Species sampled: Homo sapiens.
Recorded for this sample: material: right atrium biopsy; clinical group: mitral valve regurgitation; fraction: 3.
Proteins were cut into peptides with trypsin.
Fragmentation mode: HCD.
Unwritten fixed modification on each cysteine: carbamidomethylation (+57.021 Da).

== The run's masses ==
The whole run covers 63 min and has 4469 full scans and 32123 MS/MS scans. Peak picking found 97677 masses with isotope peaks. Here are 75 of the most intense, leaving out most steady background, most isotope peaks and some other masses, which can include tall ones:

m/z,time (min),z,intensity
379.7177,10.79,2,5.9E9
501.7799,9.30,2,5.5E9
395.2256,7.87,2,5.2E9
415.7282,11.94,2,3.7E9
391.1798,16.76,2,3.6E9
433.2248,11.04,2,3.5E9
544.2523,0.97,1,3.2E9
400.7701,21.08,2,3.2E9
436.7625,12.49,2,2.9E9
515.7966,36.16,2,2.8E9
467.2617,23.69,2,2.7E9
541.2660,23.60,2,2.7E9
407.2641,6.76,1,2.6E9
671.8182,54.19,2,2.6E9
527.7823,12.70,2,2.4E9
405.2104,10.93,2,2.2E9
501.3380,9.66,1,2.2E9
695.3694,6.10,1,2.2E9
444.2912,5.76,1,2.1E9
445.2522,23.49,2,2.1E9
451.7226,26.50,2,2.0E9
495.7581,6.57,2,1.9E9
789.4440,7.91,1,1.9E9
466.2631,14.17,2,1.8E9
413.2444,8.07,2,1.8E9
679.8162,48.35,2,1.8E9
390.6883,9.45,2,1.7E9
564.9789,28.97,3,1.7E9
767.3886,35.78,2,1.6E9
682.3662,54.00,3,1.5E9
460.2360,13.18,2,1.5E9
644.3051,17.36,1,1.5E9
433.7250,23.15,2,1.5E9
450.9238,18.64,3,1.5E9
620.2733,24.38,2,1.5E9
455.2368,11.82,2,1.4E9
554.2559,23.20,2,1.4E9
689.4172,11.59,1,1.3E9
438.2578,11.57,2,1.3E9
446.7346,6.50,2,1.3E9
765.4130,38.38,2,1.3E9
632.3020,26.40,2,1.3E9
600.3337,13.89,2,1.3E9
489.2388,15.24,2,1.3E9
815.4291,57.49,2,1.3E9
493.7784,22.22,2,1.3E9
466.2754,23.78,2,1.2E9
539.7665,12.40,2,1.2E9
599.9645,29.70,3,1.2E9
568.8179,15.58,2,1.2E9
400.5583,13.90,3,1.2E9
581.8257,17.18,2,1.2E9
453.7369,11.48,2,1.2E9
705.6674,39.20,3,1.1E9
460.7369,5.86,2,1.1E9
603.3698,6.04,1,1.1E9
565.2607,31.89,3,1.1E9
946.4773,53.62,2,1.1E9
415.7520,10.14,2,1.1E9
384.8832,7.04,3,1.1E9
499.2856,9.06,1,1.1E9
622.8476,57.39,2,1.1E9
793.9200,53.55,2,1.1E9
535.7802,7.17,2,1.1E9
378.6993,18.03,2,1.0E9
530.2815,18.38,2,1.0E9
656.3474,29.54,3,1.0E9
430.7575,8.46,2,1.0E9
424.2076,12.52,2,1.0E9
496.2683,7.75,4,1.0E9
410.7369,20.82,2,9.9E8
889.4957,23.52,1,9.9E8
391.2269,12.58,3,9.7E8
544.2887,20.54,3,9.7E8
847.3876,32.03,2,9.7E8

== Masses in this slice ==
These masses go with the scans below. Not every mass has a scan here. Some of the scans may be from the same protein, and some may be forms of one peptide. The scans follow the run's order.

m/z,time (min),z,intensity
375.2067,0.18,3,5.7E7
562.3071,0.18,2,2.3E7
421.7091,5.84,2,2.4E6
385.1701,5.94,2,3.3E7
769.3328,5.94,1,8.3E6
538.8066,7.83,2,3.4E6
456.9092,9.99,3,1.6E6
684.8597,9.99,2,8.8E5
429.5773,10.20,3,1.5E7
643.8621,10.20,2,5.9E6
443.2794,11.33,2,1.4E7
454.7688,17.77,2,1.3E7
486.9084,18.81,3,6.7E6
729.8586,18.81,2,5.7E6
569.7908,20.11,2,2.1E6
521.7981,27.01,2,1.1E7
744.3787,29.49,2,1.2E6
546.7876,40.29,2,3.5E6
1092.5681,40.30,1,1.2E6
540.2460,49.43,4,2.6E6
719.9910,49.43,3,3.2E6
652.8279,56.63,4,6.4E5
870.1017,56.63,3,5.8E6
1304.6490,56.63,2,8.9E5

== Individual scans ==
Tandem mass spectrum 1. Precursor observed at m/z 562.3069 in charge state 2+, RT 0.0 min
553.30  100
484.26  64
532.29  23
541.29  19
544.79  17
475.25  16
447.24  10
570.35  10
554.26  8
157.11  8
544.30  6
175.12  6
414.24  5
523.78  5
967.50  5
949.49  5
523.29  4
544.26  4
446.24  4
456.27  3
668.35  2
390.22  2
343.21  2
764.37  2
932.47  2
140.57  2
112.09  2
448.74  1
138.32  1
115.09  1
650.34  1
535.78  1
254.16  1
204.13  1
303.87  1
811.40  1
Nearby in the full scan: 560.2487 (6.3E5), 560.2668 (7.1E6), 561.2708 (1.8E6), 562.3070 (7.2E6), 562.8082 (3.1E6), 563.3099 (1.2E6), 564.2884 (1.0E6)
Fragment annotation:
y1+ +R 175.12
y3+ +PA 343.21
y4+ +A 414.24
y5+ +R 570.35
y9+ 967.50
y9++ 484.26
b2+ +RP 254.16
b9+ 949.49
b9++ 475.25
y1-H2O+ 157.11
y6-NH3+ 668.35
b7-NH3+ 764.37
b9-NH3+ 932.47
p-H2O++ 553.30
imm R-NH3 112.09
Putative peptide: RPQGDRAPAR
Posterior probability: 0.99

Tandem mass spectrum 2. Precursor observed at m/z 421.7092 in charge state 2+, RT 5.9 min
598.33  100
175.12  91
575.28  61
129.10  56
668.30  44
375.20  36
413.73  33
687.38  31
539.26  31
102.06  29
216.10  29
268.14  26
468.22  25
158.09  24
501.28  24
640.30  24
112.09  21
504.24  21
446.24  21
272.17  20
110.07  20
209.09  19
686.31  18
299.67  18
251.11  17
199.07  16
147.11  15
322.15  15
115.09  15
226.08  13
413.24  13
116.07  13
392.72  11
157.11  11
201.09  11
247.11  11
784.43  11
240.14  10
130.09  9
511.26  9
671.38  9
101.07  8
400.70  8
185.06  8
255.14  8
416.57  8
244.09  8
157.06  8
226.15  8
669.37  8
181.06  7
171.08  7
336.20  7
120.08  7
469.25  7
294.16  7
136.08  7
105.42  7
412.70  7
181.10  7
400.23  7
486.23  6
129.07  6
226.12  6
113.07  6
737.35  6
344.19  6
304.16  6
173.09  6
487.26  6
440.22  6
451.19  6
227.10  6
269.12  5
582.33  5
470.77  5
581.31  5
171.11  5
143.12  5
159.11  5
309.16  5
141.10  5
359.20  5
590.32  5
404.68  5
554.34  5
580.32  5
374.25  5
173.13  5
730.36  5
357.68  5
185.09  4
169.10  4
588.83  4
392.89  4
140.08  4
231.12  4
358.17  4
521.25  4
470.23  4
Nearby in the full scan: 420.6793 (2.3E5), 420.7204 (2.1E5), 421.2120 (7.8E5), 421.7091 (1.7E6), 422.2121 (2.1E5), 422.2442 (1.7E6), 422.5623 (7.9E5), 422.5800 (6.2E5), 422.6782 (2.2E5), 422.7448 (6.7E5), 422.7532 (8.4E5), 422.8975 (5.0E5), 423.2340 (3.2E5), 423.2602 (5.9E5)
Fragment annotation:
y1+ +R 175.12
y2+ +E 304.16
y3+ +A 375.20
y4+ +E 504.24
y5+ +A 575.28
b2+ +(pyro)-QR 268.14
b4+ +AE 468.22
b5+ +A 539.26
b6+ +E 668.30
y1-H2O+ 157.11
y1-NH3+ 158.09
y3-NH3+ 358.17
y4-H2O+ 486.23
y6-NH3++ 357.68
b2-NH3+ 251.11
b3-NH3+ 322.15
b4-NH3+ 451.19
b5-H2O+ 521.25
a2+ 240.14
a4+ 440.22
a5+ 511.26
a6+ 640.30
p-H2O++ 412.70
imm Q 101.07
imm E 102.06
imm R-NH3 112.09
Putative peptide: (pyro)-QRAEAER
Posterior probability: 0.99
Another precursor seems to contribute: RPSQLSR (2+), giving b4+ 469.25, b5+ 582.33, y5+ 590.32, b6+ 669.37, y6+ 687.38

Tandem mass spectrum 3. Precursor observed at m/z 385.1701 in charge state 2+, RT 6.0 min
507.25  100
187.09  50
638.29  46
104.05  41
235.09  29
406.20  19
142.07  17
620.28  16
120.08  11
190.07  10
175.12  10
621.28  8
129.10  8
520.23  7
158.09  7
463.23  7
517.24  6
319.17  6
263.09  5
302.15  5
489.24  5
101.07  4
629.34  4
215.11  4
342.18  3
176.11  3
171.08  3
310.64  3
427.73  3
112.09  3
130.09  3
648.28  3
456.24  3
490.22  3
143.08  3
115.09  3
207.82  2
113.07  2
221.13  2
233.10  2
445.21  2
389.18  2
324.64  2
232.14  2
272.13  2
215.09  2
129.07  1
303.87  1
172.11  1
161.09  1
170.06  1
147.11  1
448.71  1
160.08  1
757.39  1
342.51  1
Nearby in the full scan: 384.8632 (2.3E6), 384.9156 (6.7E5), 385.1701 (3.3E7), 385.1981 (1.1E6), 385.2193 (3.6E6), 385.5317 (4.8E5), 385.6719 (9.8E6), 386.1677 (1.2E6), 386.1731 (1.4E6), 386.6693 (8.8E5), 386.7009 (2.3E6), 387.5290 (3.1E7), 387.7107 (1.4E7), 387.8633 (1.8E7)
Fragment annotation:
y1+ +R 175.12
y2+ +G 232.14
y3+ +S 319.17
y4+ +S 406.20
y5+ +T 507.25
y6+ +M 638.29
b2+ +MM 263.09
y1-NH3+ 158.09
y2-NH3+ 215.11
y3-NH3+ 302.15
y4-NH3+ 389.18
y5-H2O+ 489.24
y5-NH3+ 490.22
y6-H2O+ 620.28
y6-H2O++ 310.64
a2+ 235.09
int(MT-H2O) 215.09
int(MT) 233.10
imm M 104.05
imm R-NH3 112.09
Putative peptide: MMTSSGR
Posterior probability: 0.99

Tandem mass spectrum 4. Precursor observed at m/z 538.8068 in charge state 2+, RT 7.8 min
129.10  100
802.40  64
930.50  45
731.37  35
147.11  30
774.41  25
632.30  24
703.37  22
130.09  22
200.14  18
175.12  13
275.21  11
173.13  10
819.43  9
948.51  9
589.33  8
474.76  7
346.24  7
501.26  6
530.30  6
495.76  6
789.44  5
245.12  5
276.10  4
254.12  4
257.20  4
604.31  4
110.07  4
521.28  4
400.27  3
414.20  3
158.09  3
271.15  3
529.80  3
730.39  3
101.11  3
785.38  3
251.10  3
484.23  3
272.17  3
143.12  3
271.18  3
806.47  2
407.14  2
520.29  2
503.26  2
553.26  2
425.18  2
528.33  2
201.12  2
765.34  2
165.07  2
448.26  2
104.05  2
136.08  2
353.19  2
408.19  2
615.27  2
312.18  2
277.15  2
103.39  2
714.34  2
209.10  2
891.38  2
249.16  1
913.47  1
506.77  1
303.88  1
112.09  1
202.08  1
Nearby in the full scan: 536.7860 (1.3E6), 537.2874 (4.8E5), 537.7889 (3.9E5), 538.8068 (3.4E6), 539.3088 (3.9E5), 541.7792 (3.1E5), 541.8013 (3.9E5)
Fragment annotation:
y1+ +K 147.11
y2+ +K 275.21
y3+ +A 346.24
y7+ 806.47
b2+ +NR 271.15
b4+ +VM 501.26
b5+ +M 632.30
b6+ +V 731.37
b7+ +A 802.40
b8+ +K 930.50
y1-H2O+ 129.10
y1-NH3+ 130.09
y2-H2O+ 257.20
y7-NH3+ 789.44
b2-NH3+ 254.12
b3-NH3+ 353.19
b4-NH3+ 484.23
b5-NH3+ 615.27
b6-NH3+ 714.34
b7-NH3+ 785.38
b8-NH3+ 913.47
a5+ 604.31
a6+ 703.37
a7+ 774.41
p-H2O++ 529.80
p-NH3++ 530.30
int(AK) 200.14
imm K 101.11
imm M 104.05
imm R-NH3 112.09
Putative peptide: NRVMMVAKK
Posterior probability: 0.99

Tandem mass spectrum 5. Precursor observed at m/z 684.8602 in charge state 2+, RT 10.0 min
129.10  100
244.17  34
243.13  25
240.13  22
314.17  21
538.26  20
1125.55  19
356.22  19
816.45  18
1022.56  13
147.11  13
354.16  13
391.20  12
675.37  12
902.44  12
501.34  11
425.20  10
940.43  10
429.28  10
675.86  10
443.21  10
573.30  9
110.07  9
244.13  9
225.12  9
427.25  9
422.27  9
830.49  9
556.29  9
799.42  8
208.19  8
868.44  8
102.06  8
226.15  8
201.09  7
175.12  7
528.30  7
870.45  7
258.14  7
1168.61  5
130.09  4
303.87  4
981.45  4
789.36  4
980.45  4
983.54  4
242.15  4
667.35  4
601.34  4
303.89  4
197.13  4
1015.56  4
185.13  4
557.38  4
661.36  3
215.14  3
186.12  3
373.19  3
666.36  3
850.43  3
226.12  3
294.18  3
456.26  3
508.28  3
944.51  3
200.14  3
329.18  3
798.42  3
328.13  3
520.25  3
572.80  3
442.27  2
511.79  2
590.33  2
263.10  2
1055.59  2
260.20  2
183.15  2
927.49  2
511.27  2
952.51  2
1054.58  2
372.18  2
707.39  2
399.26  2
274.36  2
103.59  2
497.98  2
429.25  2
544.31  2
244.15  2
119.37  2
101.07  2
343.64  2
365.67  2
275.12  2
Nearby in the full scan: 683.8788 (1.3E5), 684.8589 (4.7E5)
Fragment annotation:
y1+ +K 147.11
y2+ +P 244.17
y4+ +GK 429.28
y5+ +D 544.31
y8+ +GSK 816.45
y9+ +Q 944.51
y10+ +A 1015.56
y10++ 508.28
y11++ +E 572.80
b2+ +(pyro)-QI 225.12
b3+ +E 354.16
b4+ +A 425.20
b9+ 940.43
b11+ +GK 1125.55
y1-H2O+ 129.10
y1-NH3+ 130.09
y2-H2O+ 226.15
y8-NH3+ 799.42
y9-NH3+ 927.49
a2+ 197.13
p-H2O++ 675.86
int(IEA) 314.17
int(KDGK) 429.25
imm Q 101.07
imm E 102.06
Putative peptide: (pyro)-QIEAQGSKDGKPK
Posterior probability: 0.99

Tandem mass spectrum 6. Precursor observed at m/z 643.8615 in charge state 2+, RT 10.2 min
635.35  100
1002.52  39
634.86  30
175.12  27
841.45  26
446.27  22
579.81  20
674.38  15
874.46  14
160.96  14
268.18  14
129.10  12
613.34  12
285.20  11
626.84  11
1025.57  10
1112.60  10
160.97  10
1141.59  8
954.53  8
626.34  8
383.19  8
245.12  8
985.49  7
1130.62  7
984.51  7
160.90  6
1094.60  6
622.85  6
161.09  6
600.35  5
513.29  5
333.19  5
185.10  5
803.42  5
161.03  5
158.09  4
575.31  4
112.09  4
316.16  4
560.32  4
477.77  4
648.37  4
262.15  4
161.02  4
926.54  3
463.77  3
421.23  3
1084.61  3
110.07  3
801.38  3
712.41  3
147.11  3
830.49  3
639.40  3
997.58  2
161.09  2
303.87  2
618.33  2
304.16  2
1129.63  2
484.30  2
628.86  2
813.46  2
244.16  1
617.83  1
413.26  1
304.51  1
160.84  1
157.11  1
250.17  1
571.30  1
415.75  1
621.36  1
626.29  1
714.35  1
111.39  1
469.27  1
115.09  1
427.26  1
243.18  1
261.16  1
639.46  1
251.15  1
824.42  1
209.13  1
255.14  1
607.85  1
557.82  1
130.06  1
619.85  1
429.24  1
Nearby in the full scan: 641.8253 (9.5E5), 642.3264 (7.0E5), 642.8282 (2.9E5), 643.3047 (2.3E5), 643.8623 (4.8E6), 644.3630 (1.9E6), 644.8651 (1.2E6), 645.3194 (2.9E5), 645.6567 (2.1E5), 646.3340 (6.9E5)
Fragment annotation:
y1+ +R 175.12
y2+ +S 262.15
y3+ +A 333.19
y4+ +L 446.27
y5+ +E 575.31
y6+ +V 674.38
y7+ +E 803.42
y8+ +A 874.46
y9+ +Q 1002.52
y10++ +R 579.81
b2+ +KR 285.20
b3+ +Q 413.26
b4+ +A 484.30
b5+ +E 613.34
b6+ +V 712.41
b7+ +E 841.45
b7++ 421.23
b8+ +L 954.53
b8++ 477.77
b9+ +A 1025.57
b9++ 513.29
b10+ +S 1112.60
y1-H2O+ 157.11
y1-NH3+ 158.09
y2-NH3+ 245.12
y3-NH3+ 316.16
y4-NH3+ 429.24
y9-H2O+ 984.51
y9-NH3+ 985.49
y10-NH3+ 1141.59
y10-NH3++ 571.30
b2-NH3+ 268.18
b7-NH3+ 824.42
b10-H2O+ 1094.60
a7+ 813.46
a8+ 926.54
a9+ 997.58
a10+ 1084.61
p-H2O++ 634.86
p-NH3++ 635.35
imm R-NH3 112.09
Putative peptide: KRQAEVELASR
Posterior probability: 0.99

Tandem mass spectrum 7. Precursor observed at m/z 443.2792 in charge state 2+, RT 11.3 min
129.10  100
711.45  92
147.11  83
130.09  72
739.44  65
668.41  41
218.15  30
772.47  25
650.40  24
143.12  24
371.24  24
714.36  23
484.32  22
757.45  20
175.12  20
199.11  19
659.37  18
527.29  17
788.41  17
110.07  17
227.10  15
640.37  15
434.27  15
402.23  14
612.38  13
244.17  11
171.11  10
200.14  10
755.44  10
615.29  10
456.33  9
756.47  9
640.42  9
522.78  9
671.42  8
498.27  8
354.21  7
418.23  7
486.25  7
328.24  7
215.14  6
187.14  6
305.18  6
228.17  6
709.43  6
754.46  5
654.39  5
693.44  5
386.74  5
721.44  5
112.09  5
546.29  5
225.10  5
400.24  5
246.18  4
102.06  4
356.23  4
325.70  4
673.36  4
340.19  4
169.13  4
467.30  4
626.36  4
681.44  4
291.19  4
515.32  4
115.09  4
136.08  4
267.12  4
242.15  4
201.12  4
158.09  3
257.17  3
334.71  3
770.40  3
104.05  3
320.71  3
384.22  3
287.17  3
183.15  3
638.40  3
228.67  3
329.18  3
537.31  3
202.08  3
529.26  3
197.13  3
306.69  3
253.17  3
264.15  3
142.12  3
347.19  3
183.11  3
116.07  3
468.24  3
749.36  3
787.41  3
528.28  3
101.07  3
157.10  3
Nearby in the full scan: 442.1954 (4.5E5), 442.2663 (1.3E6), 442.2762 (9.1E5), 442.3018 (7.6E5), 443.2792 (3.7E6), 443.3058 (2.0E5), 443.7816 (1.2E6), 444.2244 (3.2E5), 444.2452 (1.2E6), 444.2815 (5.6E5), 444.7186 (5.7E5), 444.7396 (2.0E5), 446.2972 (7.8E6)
Fragment annotation:
y1+ +K 147.11
y2+ +A 218.15
y3+ +S 305.18
y4+ +P 402.23
y5+ +I 515.32
y6+ +R 671.42
y7+ +T 772.47
y7++ 386.74
b2+ +LT 215.14
b3+ +R 371.24
b4+ +I 484.32
b5++ +P 291.19
b6+ +S 668.41
b6++ 334.71
b7+ +A 739.44
y1-H2O+ 129.10
y1-NH3+ 130.09
y2-H2O+ 200.14
y2-NH3+ 201.12
y3-H2O+ 287.17
y4-H2O+ 384.22
y6-NH3+ 654.39
y7-H2O+ 754.46
y7-NH3+ 755.44
b2-H2O+ 197.13
b3-NH3+ 354.21
b4-NH3+ 467.30
b6-H2O+ 650.40
b6-H2O++ 325.70
b7-H2O+ 721.44
a2+ 187.14
a4+ 456.33
a7+ 711.45
p-H2O++ 434.27
imm R-NH3 112.09
Putative peptide: LTRIPSAK
Posterior probability: 0.99

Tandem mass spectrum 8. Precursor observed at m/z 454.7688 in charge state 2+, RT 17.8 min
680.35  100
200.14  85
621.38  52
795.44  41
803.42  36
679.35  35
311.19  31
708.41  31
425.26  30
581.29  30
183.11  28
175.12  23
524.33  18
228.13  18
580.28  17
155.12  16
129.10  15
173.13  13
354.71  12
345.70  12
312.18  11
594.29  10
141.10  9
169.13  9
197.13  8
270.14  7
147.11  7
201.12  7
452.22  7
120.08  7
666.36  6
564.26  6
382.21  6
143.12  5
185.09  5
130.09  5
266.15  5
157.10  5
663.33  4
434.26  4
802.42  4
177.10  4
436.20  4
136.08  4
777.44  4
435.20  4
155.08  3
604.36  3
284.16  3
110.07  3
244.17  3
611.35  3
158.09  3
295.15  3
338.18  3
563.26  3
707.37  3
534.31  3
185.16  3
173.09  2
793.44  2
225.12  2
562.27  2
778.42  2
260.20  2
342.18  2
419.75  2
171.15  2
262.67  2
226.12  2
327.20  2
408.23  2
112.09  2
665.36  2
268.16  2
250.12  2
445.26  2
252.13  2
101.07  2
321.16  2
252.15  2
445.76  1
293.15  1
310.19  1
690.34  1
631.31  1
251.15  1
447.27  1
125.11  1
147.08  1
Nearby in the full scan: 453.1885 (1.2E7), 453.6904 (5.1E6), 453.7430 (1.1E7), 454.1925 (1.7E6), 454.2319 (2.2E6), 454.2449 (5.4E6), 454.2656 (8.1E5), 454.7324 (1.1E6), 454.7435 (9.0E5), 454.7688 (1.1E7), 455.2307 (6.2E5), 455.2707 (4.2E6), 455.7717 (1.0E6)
Fragment annotation:
y1+ +R 175.12
y2+ +H 312.18
y3+ +L 425.26
y4+ +V 524.33
y4++ 262.67
y5+ +P 621.38
y5++ 311.19
y6+ +S 708.41
y6++ 354.71
y7+ +S 795.44
b2+ +LS 201.12
y1-NH3+ 158.09
y2-NH3+ 295.15
y3-NH3+ 408.23
y5-NH3+ 604.36
y6-H2O++ 345.70
y7-H2O+ 777.44
y7-NH3+ 778.42
b2-H2O+ 183.11
b3-H2O+ 270.14
a2+ 173.13
int(SPV-H2O) 266.15
int(SPV) 284.16
int(PVLH) 447.27
imm H 110.07
imm R-NH3 112.09
Putative peptide: LSSPVLHR
Posterior probability: 0.98
Another precursor seems to contribute: NIVQNYR (2+), giving b2+ 228.13, b3+ 327.20, y2+ 338.18, y3+ 452.22, y4+ 580.28, y5+ 679.35

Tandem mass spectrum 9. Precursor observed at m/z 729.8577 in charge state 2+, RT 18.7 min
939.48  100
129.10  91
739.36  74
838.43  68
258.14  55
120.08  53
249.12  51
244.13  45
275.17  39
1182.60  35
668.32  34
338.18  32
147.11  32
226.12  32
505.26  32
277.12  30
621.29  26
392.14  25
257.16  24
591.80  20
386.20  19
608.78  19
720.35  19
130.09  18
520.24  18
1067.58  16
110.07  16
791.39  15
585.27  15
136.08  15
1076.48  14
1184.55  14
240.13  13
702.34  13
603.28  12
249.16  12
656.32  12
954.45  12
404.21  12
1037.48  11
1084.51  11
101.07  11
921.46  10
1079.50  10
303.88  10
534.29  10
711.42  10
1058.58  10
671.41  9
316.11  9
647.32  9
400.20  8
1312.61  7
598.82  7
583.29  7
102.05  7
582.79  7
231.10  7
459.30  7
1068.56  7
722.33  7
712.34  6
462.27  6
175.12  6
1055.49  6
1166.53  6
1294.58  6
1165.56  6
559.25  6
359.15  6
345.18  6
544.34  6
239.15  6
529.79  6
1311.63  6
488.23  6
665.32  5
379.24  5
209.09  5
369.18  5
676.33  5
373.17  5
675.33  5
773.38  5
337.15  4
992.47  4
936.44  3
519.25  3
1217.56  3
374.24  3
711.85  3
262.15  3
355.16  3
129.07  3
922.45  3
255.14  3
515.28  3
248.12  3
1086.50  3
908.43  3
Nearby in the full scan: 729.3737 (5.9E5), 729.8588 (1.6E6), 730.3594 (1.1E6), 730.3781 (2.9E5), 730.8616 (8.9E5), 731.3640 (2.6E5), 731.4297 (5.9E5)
Fragment annotation:
y1+ +K 147.11
y2+ +Q 275.17
y3+ +E 404.21
y4+ +T 505.26
y5+ +Y 668.32
y6+ +A 739.36
y7+ +V 838.43
y8+ +T 939.48
y9+ +K 1067.58
y9++ 534.29
y10+ +D 1182.60
y10++ 591.80
y11+ +E 1311.63
y11++ 656.32
b2+ +FE 277.12
b3+ +D 392.14
b4+ +K 520.24
b5+ +T 621.29
b6+ +V 720.35
b7+ +A 791.39
b8+ +Y 954.45
b9+ +T 1055.49
b10+ +E 1184.55
b11+ +Q 1312.61
y1-H2O+ 129.10
y1-NH3+ 130.09
y2-H2O+ 257.16
y2-NH3+ 258.14
y3-H2O+ 386.20
y4-NH3+ 488.23
y6-NH3+ 722.33
y8-H2O+ 921.46
y8-NH3+ 922.45
y10-NH3+ 1165.56
y10-H2O++ 582.79
y10-NH3++ 583.29
y11-H2O++ 647.32
b5-H2O+ 603.28
b6-H2O+ 702.34
b7-H2O+ 773.38
b8-H2O+ 936.44
b9-H2O++ 519.25
b10-H2O+ 1166.53
b11-H2O+ 1294.58
a2+ 249.12
int(TE) 231.10
int(DK) 244.13
int(DKT) 345.18
int(EDK-H2O) 355.16
int(TEQ) 359.15
int(EDK) 373.17
imm Q 101.07
imm E 102.05
imm F 120.08
imm Y 136.08
Putative peptide: FEDKTVAYTEQK
Posterior probability: 0.99

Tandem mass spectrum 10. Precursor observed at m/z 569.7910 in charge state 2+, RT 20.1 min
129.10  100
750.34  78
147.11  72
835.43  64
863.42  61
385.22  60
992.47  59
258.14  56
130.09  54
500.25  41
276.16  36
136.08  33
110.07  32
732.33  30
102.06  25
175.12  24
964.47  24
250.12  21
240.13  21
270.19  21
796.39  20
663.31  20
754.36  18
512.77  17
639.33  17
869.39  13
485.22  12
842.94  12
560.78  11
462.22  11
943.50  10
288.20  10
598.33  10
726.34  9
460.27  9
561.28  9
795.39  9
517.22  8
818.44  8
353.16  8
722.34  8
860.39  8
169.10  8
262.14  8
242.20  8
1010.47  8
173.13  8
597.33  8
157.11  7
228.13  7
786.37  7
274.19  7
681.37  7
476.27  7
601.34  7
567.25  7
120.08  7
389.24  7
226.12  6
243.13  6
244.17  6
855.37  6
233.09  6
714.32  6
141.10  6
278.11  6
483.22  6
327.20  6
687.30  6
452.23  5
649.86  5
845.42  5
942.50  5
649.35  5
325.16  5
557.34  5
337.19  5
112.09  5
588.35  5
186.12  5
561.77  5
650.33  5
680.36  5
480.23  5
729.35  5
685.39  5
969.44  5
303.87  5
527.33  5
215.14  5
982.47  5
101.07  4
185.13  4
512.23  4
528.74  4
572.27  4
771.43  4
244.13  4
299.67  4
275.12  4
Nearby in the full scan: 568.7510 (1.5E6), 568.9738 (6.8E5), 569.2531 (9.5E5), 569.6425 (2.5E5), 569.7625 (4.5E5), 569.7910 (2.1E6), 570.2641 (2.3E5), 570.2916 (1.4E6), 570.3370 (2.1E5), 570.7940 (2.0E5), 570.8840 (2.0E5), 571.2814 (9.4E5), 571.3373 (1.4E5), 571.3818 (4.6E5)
Fragment annotation:
y1+ +K 147.11
y2+ +E 276.16
y4+ +HS 500.25
y7+ +MIT 845.42
y8+ +H 982.47
b5+ 639.33
b7+ +HS 863.42
b8+ +E 992.47
y1-H2O+ 129.10
y1-NH3+ 130.09
y2-H2O+ 258.14
y4-NH3+ 483.22
y8-H2O+ 964.47
a7+ 835.43
p-H2O++ 560.78
p-NH3++ 561.28
imm E 102.06
imm H 110.07
imm R-NH3 112.09
Putative peptide: RHMITHSEK
Posterior probability: 0.40
Another precursor seems to contribute: SGAHVDFYDK (2+), giving y2+ 262.14, b4+ 353.16, b5+ 452.23, b6+ 567.25, y4+ 572.27, y5+ 687.30, b7+ 714.32, y6+ 786.37

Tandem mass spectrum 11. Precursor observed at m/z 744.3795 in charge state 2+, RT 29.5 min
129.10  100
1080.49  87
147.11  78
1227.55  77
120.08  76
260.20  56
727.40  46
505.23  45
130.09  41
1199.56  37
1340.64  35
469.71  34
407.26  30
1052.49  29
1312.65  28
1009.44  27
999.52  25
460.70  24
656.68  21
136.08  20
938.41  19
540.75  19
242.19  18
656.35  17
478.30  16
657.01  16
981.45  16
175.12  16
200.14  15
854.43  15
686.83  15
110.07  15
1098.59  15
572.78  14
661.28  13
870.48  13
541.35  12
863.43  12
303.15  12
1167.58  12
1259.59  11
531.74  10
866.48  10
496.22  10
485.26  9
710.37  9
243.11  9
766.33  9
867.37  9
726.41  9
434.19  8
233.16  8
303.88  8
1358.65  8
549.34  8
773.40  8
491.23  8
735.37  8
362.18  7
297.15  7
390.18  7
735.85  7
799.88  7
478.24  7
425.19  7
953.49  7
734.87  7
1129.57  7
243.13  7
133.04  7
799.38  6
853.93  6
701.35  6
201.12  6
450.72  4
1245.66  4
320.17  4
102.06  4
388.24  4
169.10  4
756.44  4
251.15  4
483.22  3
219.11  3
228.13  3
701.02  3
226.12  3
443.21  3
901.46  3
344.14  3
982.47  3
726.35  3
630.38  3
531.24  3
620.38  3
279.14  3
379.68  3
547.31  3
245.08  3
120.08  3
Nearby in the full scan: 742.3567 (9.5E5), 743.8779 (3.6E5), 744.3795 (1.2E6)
Fragment annotation:
y1+ +K 147.11
y2+ +L 260.20
y3+ +F 407.26
y4+ +A 478.30
y5+ +A 549.34
y6+ +A 620.38
y12+ 1167.58
b2+ +YR 320.17
b4+ +SA 478.24
b7+ +GAC 766.33
b8+ +T 867.37
b8++ 434.19
b9+ +A 938.41
b9++ 469.71
b10+ +A 1009.44
b10++ 505.23
b11+ +A 1080.49
b11++ 540.75
b12+ +F 1227.55
b13+ +L 1340.64
y1-H2O+ 129.10
y1-NH3+ 130.09
y2-H2O+ 242.19
b2-NH3+ 303.15
b3-NH3+ 390.18
b8-H2O++ 425.19
b9-H2O++ 460.70
b10-H2O++ 496.22
b11-H2O++ 531.74
a11+ 1052.49
a12+ 1199.56
a13+ 1312.65
p-H2O++ 734.87
p-NH3++ 735.37
int(AF) 219.11
imm F 120.08
imm C(cam) 133.04
imm Y 136.08
Putative peptide: YRSAGACTAAAFLK at M+1
Posterior probability: 0.99

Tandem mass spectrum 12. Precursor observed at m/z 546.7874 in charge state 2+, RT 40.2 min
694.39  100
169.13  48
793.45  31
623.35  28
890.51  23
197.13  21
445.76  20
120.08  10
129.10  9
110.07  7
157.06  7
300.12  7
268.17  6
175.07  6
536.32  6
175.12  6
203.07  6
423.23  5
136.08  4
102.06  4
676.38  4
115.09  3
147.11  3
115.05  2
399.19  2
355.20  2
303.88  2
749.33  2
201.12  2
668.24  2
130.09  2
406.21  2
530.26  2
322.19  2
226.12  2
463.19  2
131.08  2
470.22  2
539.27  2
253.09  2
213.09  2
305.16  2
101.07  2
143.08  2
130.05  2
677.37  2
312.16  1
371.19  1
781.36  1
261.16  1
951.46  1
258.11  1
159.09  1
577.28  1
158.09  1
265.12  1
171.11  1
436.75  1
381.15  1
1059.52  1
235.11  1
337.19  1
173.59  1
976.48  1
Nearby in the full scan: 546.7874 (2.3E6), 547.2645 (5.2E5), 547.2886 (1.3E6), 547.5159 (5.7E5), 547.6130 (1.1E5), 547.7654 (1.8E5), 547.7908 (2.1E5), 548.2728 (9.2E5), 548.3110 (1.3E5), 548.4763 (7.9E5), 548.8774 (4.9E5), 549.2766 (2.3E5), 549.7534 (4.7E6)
Fragment annotation:
y1+ +R 175.12
y2+ +F 322.19
y3+ +T 423.23
y4+ +L 536.32
y5+ +S 623.35
y6+ +A 694.39
y7+ +V 793.45
y8+ +P 890.51
y8++ 445.76
b2+ +SD 203.07
b3+ +P 300.12
b4+ +V 399.19
b5+ +A 470.22
y1-NH3+ 158.09
y2-NH3+ 305.16
y3-NH3+ 406.21
y6-H2O+ 676.38
y8-H2O++ 436.75
a2+ 175.07
a4+ 371.19
int(PV-CO) 169.13
int(VA) 171.11
int(PV) 197.13
int(SL) 201.12
int(DP) 213.09
int(PVA) 268.17
int(DPV) 312.16
int(PVAS) 355.20
imm F 120.08
Putative peptide: SDPVASLTFR
Posterior probability: 0.99

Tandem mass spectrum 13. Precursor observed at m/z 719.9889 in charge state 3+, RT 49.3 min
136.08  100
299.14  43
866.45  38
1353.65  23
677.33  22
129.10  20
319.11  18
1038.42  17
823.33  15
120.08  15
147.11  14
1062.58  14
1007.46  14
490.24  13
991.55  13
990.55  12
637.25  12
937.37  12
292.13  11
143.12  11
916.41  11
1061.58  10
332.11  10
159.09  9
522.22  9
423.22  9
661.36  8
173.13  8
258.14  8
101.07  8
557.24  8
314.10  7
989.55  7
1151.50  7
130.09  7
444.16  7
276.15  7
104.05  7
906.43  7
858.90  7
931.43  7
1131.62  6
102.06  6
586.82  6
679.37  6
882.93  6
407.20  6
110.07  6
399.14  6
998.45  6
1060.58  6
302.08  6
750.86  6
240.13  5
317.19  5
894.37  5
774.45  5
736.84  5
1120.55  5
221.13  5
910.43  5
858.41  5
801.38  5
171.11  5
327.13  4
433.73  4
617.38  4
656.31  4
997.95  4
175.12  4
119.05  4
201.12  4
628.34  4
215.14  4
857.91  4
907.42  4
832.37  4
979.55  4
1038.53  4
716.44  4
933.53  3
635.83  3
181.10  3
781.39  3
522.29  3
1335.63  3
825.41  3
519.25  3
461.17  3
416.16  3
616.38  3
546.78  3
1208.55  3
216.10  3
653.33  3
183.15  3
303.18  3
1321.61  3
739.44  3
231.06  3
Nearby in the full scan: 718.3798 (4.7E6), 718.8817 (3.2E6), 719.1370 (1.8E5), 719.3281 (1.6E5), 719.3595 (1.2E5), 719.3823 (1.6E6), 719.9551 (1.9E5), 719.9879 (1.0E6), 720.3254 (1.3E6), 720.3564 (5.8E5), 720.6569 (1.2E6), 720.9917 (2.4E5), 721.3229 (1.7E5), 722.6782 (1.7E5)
Fragment annotation:
y1+ +K 147.11
y2+ +E 276.15
y3+ +F 423.22
y4+ +V 522.29
y5+ +M 653.33
y6+ +Q 781.39
y7+ +E 910.43
y8+ +K 1038.53
y11+ +PSM 1353.65
y11++ 677.33
y12++ +F 750.86
y13++ +T 801.38
y14++ +D 858.90
y15++ +D 916.41
y16++ +Y 997.95
b2+ +YY 327.13
y1-H2O+ 129.10
y1-NH3+ 130.09
y2-H2O+ 258.14
y11-H2O+ 1335.63
y15-H2O++ 907.42
a2+ 299.14
int(DDT-H2O) 314.10
int(DDT) 332.11
imm Q 101.07
imm E 102.06
imm M 104.05
imm F 120.08
imm Y 136.08
Putative peptide: YYDDTFPSMKEQMVFEK
Posterior probability: 0.99

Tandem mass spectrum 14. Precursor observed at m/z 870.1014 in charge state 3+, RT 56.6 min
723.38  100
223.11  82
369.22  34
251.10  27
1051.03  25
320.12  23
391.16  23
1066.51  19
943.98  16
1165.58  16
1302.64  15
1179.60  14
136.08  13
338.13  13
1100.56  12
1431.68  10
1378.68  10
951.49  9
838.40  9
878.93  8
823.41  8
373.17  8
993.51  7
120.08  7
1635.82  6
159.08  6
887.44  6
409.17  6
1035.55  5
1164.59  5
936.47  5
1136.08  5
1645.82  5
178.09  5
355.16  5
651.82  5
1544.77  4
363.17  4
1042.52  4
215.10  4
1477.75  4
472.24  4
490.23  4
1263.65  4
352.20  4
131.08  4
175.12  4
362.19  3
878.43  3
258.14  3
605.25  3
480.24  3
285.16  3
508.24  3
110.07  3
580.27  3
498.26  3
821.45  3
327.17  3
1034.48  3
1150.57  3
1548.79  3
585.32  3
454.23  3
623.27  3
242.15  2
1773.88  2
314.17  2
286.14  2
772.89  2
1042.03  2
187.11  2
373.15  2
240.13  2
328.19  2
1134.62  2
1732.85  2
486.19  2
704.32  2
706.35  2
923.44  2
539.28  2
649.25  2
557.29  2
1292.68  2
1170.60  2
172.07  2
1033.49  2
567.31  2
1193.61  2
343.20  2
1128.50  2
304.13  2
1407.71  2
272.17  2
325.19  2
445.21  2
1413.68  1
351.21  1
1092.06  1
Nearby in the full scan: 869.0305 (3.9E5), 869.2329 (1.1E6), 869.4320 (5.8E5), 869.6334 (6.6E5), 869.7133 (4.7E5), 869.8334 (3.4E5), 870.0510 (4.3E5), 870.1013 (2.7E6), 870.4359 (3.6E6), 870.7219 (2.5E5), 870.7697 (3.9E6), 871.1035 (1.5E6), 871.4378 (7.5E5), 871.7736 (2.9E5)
Fragment annotation:
y1+ +R 175.12
y2+ +P 272.17
y3+ +P 369.22
y4+ +E 498.26
y6+ +PQ 723.38
y6++ 362.19
y7+ +D 838.40
y8+ +L 951.49
y9+ +D 1066.51
y10+ +V 1165.58
y11+ +H 1302.64
y11++ 651.82
y12+ +E 1431.68
y13+ +L 1544.77
y13++ 772.89
y14+ +T 1645.82
y14++ 823.41
y15+ +Q 1773.88
y15++ 887.44
y16++ +L 943.98
y17++ +V 993.51
y18++ +D 1051.03
y19++ +V 1100.56
y20++ +A 1136.08
y21++ +S 1179.60
b2+ +SY 251.10
b3+ +S 338.13
b4+ +A 409.17
b5+ +V 508.24
b6+ +D 623.27
y3-H2O+ 351.21
y3-NH3+ 352.20
y6-NH3+ 706.35
y12-H2O+ 1413.68
y15-H2O++ 878.43
y15-NH3++ 878.93
y18-H2O++ 1042.03
y18-NH3++ 1042.52
y19-NH3++ 1092.06
y21-H2O++ 1170.60
b3-H2O+ 320.12
b4-H2O+ 391.16
b5-H2O+ 490.23
b6-H2O+ 605.25
b7-H2O+ 704.32
a2+ 223.11
a5+ 480.24
int(SA-CO) 131.08
int(SA) 159.08
int(VD-CO) 187.11
int(VD) 215.10
int(SAV-H2O) 240.13
int(LQ) 242.15
int(SAV) 258.14
int(AVD) 286.14
int(VDV) 314.17
int(LQT-H2O) 325.19
int(DVL) 328.19
int(LQT) 343.20
int(PQE) 355.16
int(SAVD) 373.17
int(LDPQ) 454.23
int(QTLE) 472.24
imm H 110.07
imm Y 136.08
Putative peptide: SYSAVDVLQTLEHVDLDPQEPPR
Posterior probability: 0.99

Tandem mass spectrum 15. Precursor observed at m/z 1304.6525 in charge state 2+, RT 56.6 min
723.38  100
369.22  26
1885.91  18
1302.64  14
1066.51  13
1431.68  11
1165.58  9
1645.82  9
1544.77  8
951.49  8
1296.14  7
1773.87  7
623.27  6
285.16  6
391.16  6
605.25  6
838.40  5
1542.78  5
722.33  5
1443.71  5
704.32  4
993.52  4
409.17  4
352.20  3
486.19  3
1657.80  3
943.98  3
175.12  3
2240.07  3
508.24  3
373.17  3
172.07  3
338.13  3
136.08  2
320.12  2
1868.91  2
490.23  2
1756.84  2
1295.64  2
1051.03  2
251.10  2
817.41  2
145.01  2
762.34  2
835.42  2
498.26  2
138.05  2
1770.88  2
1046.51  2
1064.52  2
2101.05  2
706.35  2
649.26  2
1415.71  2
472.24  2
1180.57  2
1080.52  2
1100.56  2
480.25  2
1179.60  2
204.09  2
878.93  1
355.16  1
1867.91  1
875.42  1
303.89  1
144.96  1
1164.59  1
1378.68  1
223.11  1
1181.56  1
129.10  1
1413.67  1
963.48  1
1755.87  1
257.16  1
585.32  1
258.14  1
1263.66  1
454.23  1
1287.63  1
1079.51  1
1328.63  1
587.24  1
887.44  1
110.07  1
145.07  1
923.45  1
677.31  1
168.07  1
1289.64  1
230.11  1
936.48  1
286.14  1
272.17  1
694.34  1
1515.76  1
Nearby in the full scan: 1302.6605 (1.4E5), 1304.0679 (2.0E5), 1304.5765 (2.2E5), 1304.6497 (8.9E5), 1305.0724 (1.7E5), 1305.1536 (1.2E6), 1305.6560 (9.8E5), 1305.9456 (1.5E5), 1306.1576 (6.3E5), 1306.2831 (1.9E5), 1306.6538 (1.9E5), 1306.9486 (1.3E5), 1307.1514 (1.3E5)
Same neutral mass as scan 14, in a different charge state and at about the same time. Recurring here: scan 14's y14+, y15+, y15++, y16++, y17++, y18++, y19++ and y21++.
Fragment annotation:
y1+ +R 175.12
y2+ +P 272.17
y3+ +P 369.22
y4+ +E 498.26
y6+ +PQ 723.38
y7+ +D 838.40
y8+ +L 951.49
y9+ +D 1066.51
y10+ +V 1165.58
y11+ +H 1302.64
y12+ +E 1431.68
y13+ +L 1544.77
y14+ +T 1645.82
y15+ +Q 1773.87
y15++ 887.44
y16++ +L 943.98
y17++ +V 993.52
y18+ +D 2101.05
y18++ 1051.03
y19++ +V 1100.56
y21++ +SA 1179.60
b2+ +SY 251.10
b3+ +S 338.13
b4+ +A 409.17
b5+ +V 508.24
b6+ +D 623.27
b7+ +V 722.33
b8+ +L 835.42
b9+ +Q 963.48
b10+ +T 1064.52
b13+ +LEH 1443.71
b14+ +V 1542.78
b15+ +D 1657.80
b16+ +L 1770.88
b17+ +D 1885.91
b20+ +PQE 2240.07
y3-NH3+ 352.20
y6-NH3+ 706.35
y12-H2O+ 1413.67
y15-H2O+ 1755.87
y15-NH3+ 1756.84
y15-NH3++ 878.93
b3-H2O+ 320.12
b4-H2O+ 391.16
b5-H2O+ 490.23
b6-H2O+ 605.25
b7-H2O+ 704.32
b8-H2O+ 817.41
b10-H2O+ 1046.51
b17-H2O+ 1867.91
a2+ 223.11
a5+ 480.25
a7+ 694.34
a13+ 1415.71
p-H2O++ 1295.64
p-NH3++ 1296.14
int(QT) 230.11
int(SAV) 258.14
int(AVD) 286.14
int(PQE) 355.16
int(SAVD) 373.17
int(LDPQ) 454.23
int(QTLE) 472.24
imm H 110.07
imm Y 136.08
b17-H2O+ iso1 1868.91
Putative peptide: SYSAVDVLQTLEHVDLDPQEPPR
Posterior probability: 0.99

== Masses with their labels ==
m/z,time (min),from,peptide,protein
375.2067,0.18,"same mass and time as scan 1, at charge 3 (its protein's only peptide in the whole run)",RPQGDRAPAR,DAG1 (rests on one peptide)
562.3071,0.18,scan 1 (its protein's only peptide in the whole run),RPQGDRAPAR,DAG1 (rests on one peptide)
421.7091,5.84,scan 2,(pyro)-QRAEAER,PLEC (or a close relative)
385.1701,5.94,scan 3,MMTSSGR,SCRN3
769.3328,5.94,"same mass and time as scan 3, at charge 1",MMTSSGR,SCRN3
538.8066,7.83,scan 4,NRVMMVAKK,PDIA3
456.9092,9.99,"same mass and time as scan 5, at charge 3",(pyro)-QIEAQGSKDGKPK,PPIE
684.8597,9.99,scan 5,(pyro)-QIEAQGSKDGKPK,PPIE
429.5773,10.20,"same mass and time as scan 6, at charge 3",KRQAEVELASR,PLEC
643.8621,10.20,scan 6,KRQAEVELASR,PLEC
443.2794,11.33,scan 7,LTRIPSAK,PEA15
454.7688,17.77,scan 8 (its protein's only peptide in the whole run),LSSPVLHR,DBN1 (rests on one peptide)
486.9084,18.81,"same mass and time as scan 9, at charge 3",FEDKTVAYTEQK,PDIA3
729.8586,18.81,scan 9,FEDKTVAYTEQK,PDIA3
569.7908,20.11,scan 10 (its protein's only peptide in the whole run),RHMITHSEK (only a guess),"PRDM5, if the peptide is right (rests on one peptide)"
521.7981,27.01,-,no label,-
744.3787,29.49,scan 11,YRSAGACTAAAFLK at M+1,LAP3
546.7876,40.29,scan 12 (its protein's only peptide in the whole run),SDPVASLTFR,DYSF (rests on one peptide)
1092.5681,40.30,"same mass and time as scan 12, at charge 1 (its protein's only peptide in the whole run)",SDPVASLTFR,DYSF (rests on one peptide)
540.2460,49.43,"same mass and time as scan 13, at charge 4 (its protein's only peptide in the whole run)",YYDDTFPSMKEQMVFEK,COPZ2 (rests on one peptide)
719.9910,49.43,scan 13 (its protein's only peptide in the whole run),YYDDTFPSMKEQMVFEK,COPZ2 (rests on one peptide)
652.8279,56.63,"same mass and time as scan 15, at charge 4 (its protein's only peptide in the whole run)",SYSAVDVLQTLEHVDLDPQEPPR,MCAT (rests on one peptide)
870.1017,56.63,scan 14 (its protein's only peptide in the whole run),SYSAVDVLQTLEHVDLDPQEPPR,MCAT (rests on one peptide)
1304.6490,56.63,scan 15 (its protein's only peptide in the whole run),SYSAVDVLQTLEHVDLDPQEPPR,MCAT (rests on one peptide)

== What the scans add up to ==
- Scans 2 and 6: 2 peptides of Plectin (PLEC, Q15149). These scans cover residues 1647-1657 and 1964-1970 of its 4684 residues. 1 of the peptides could also come from a close relative.
- Scans 4 and 9: 2 peptides of Protein disulfide-isomerase A3 (PDIA3, P30101). These scans cover residues 215-226 and 281-289 of its 505 residues.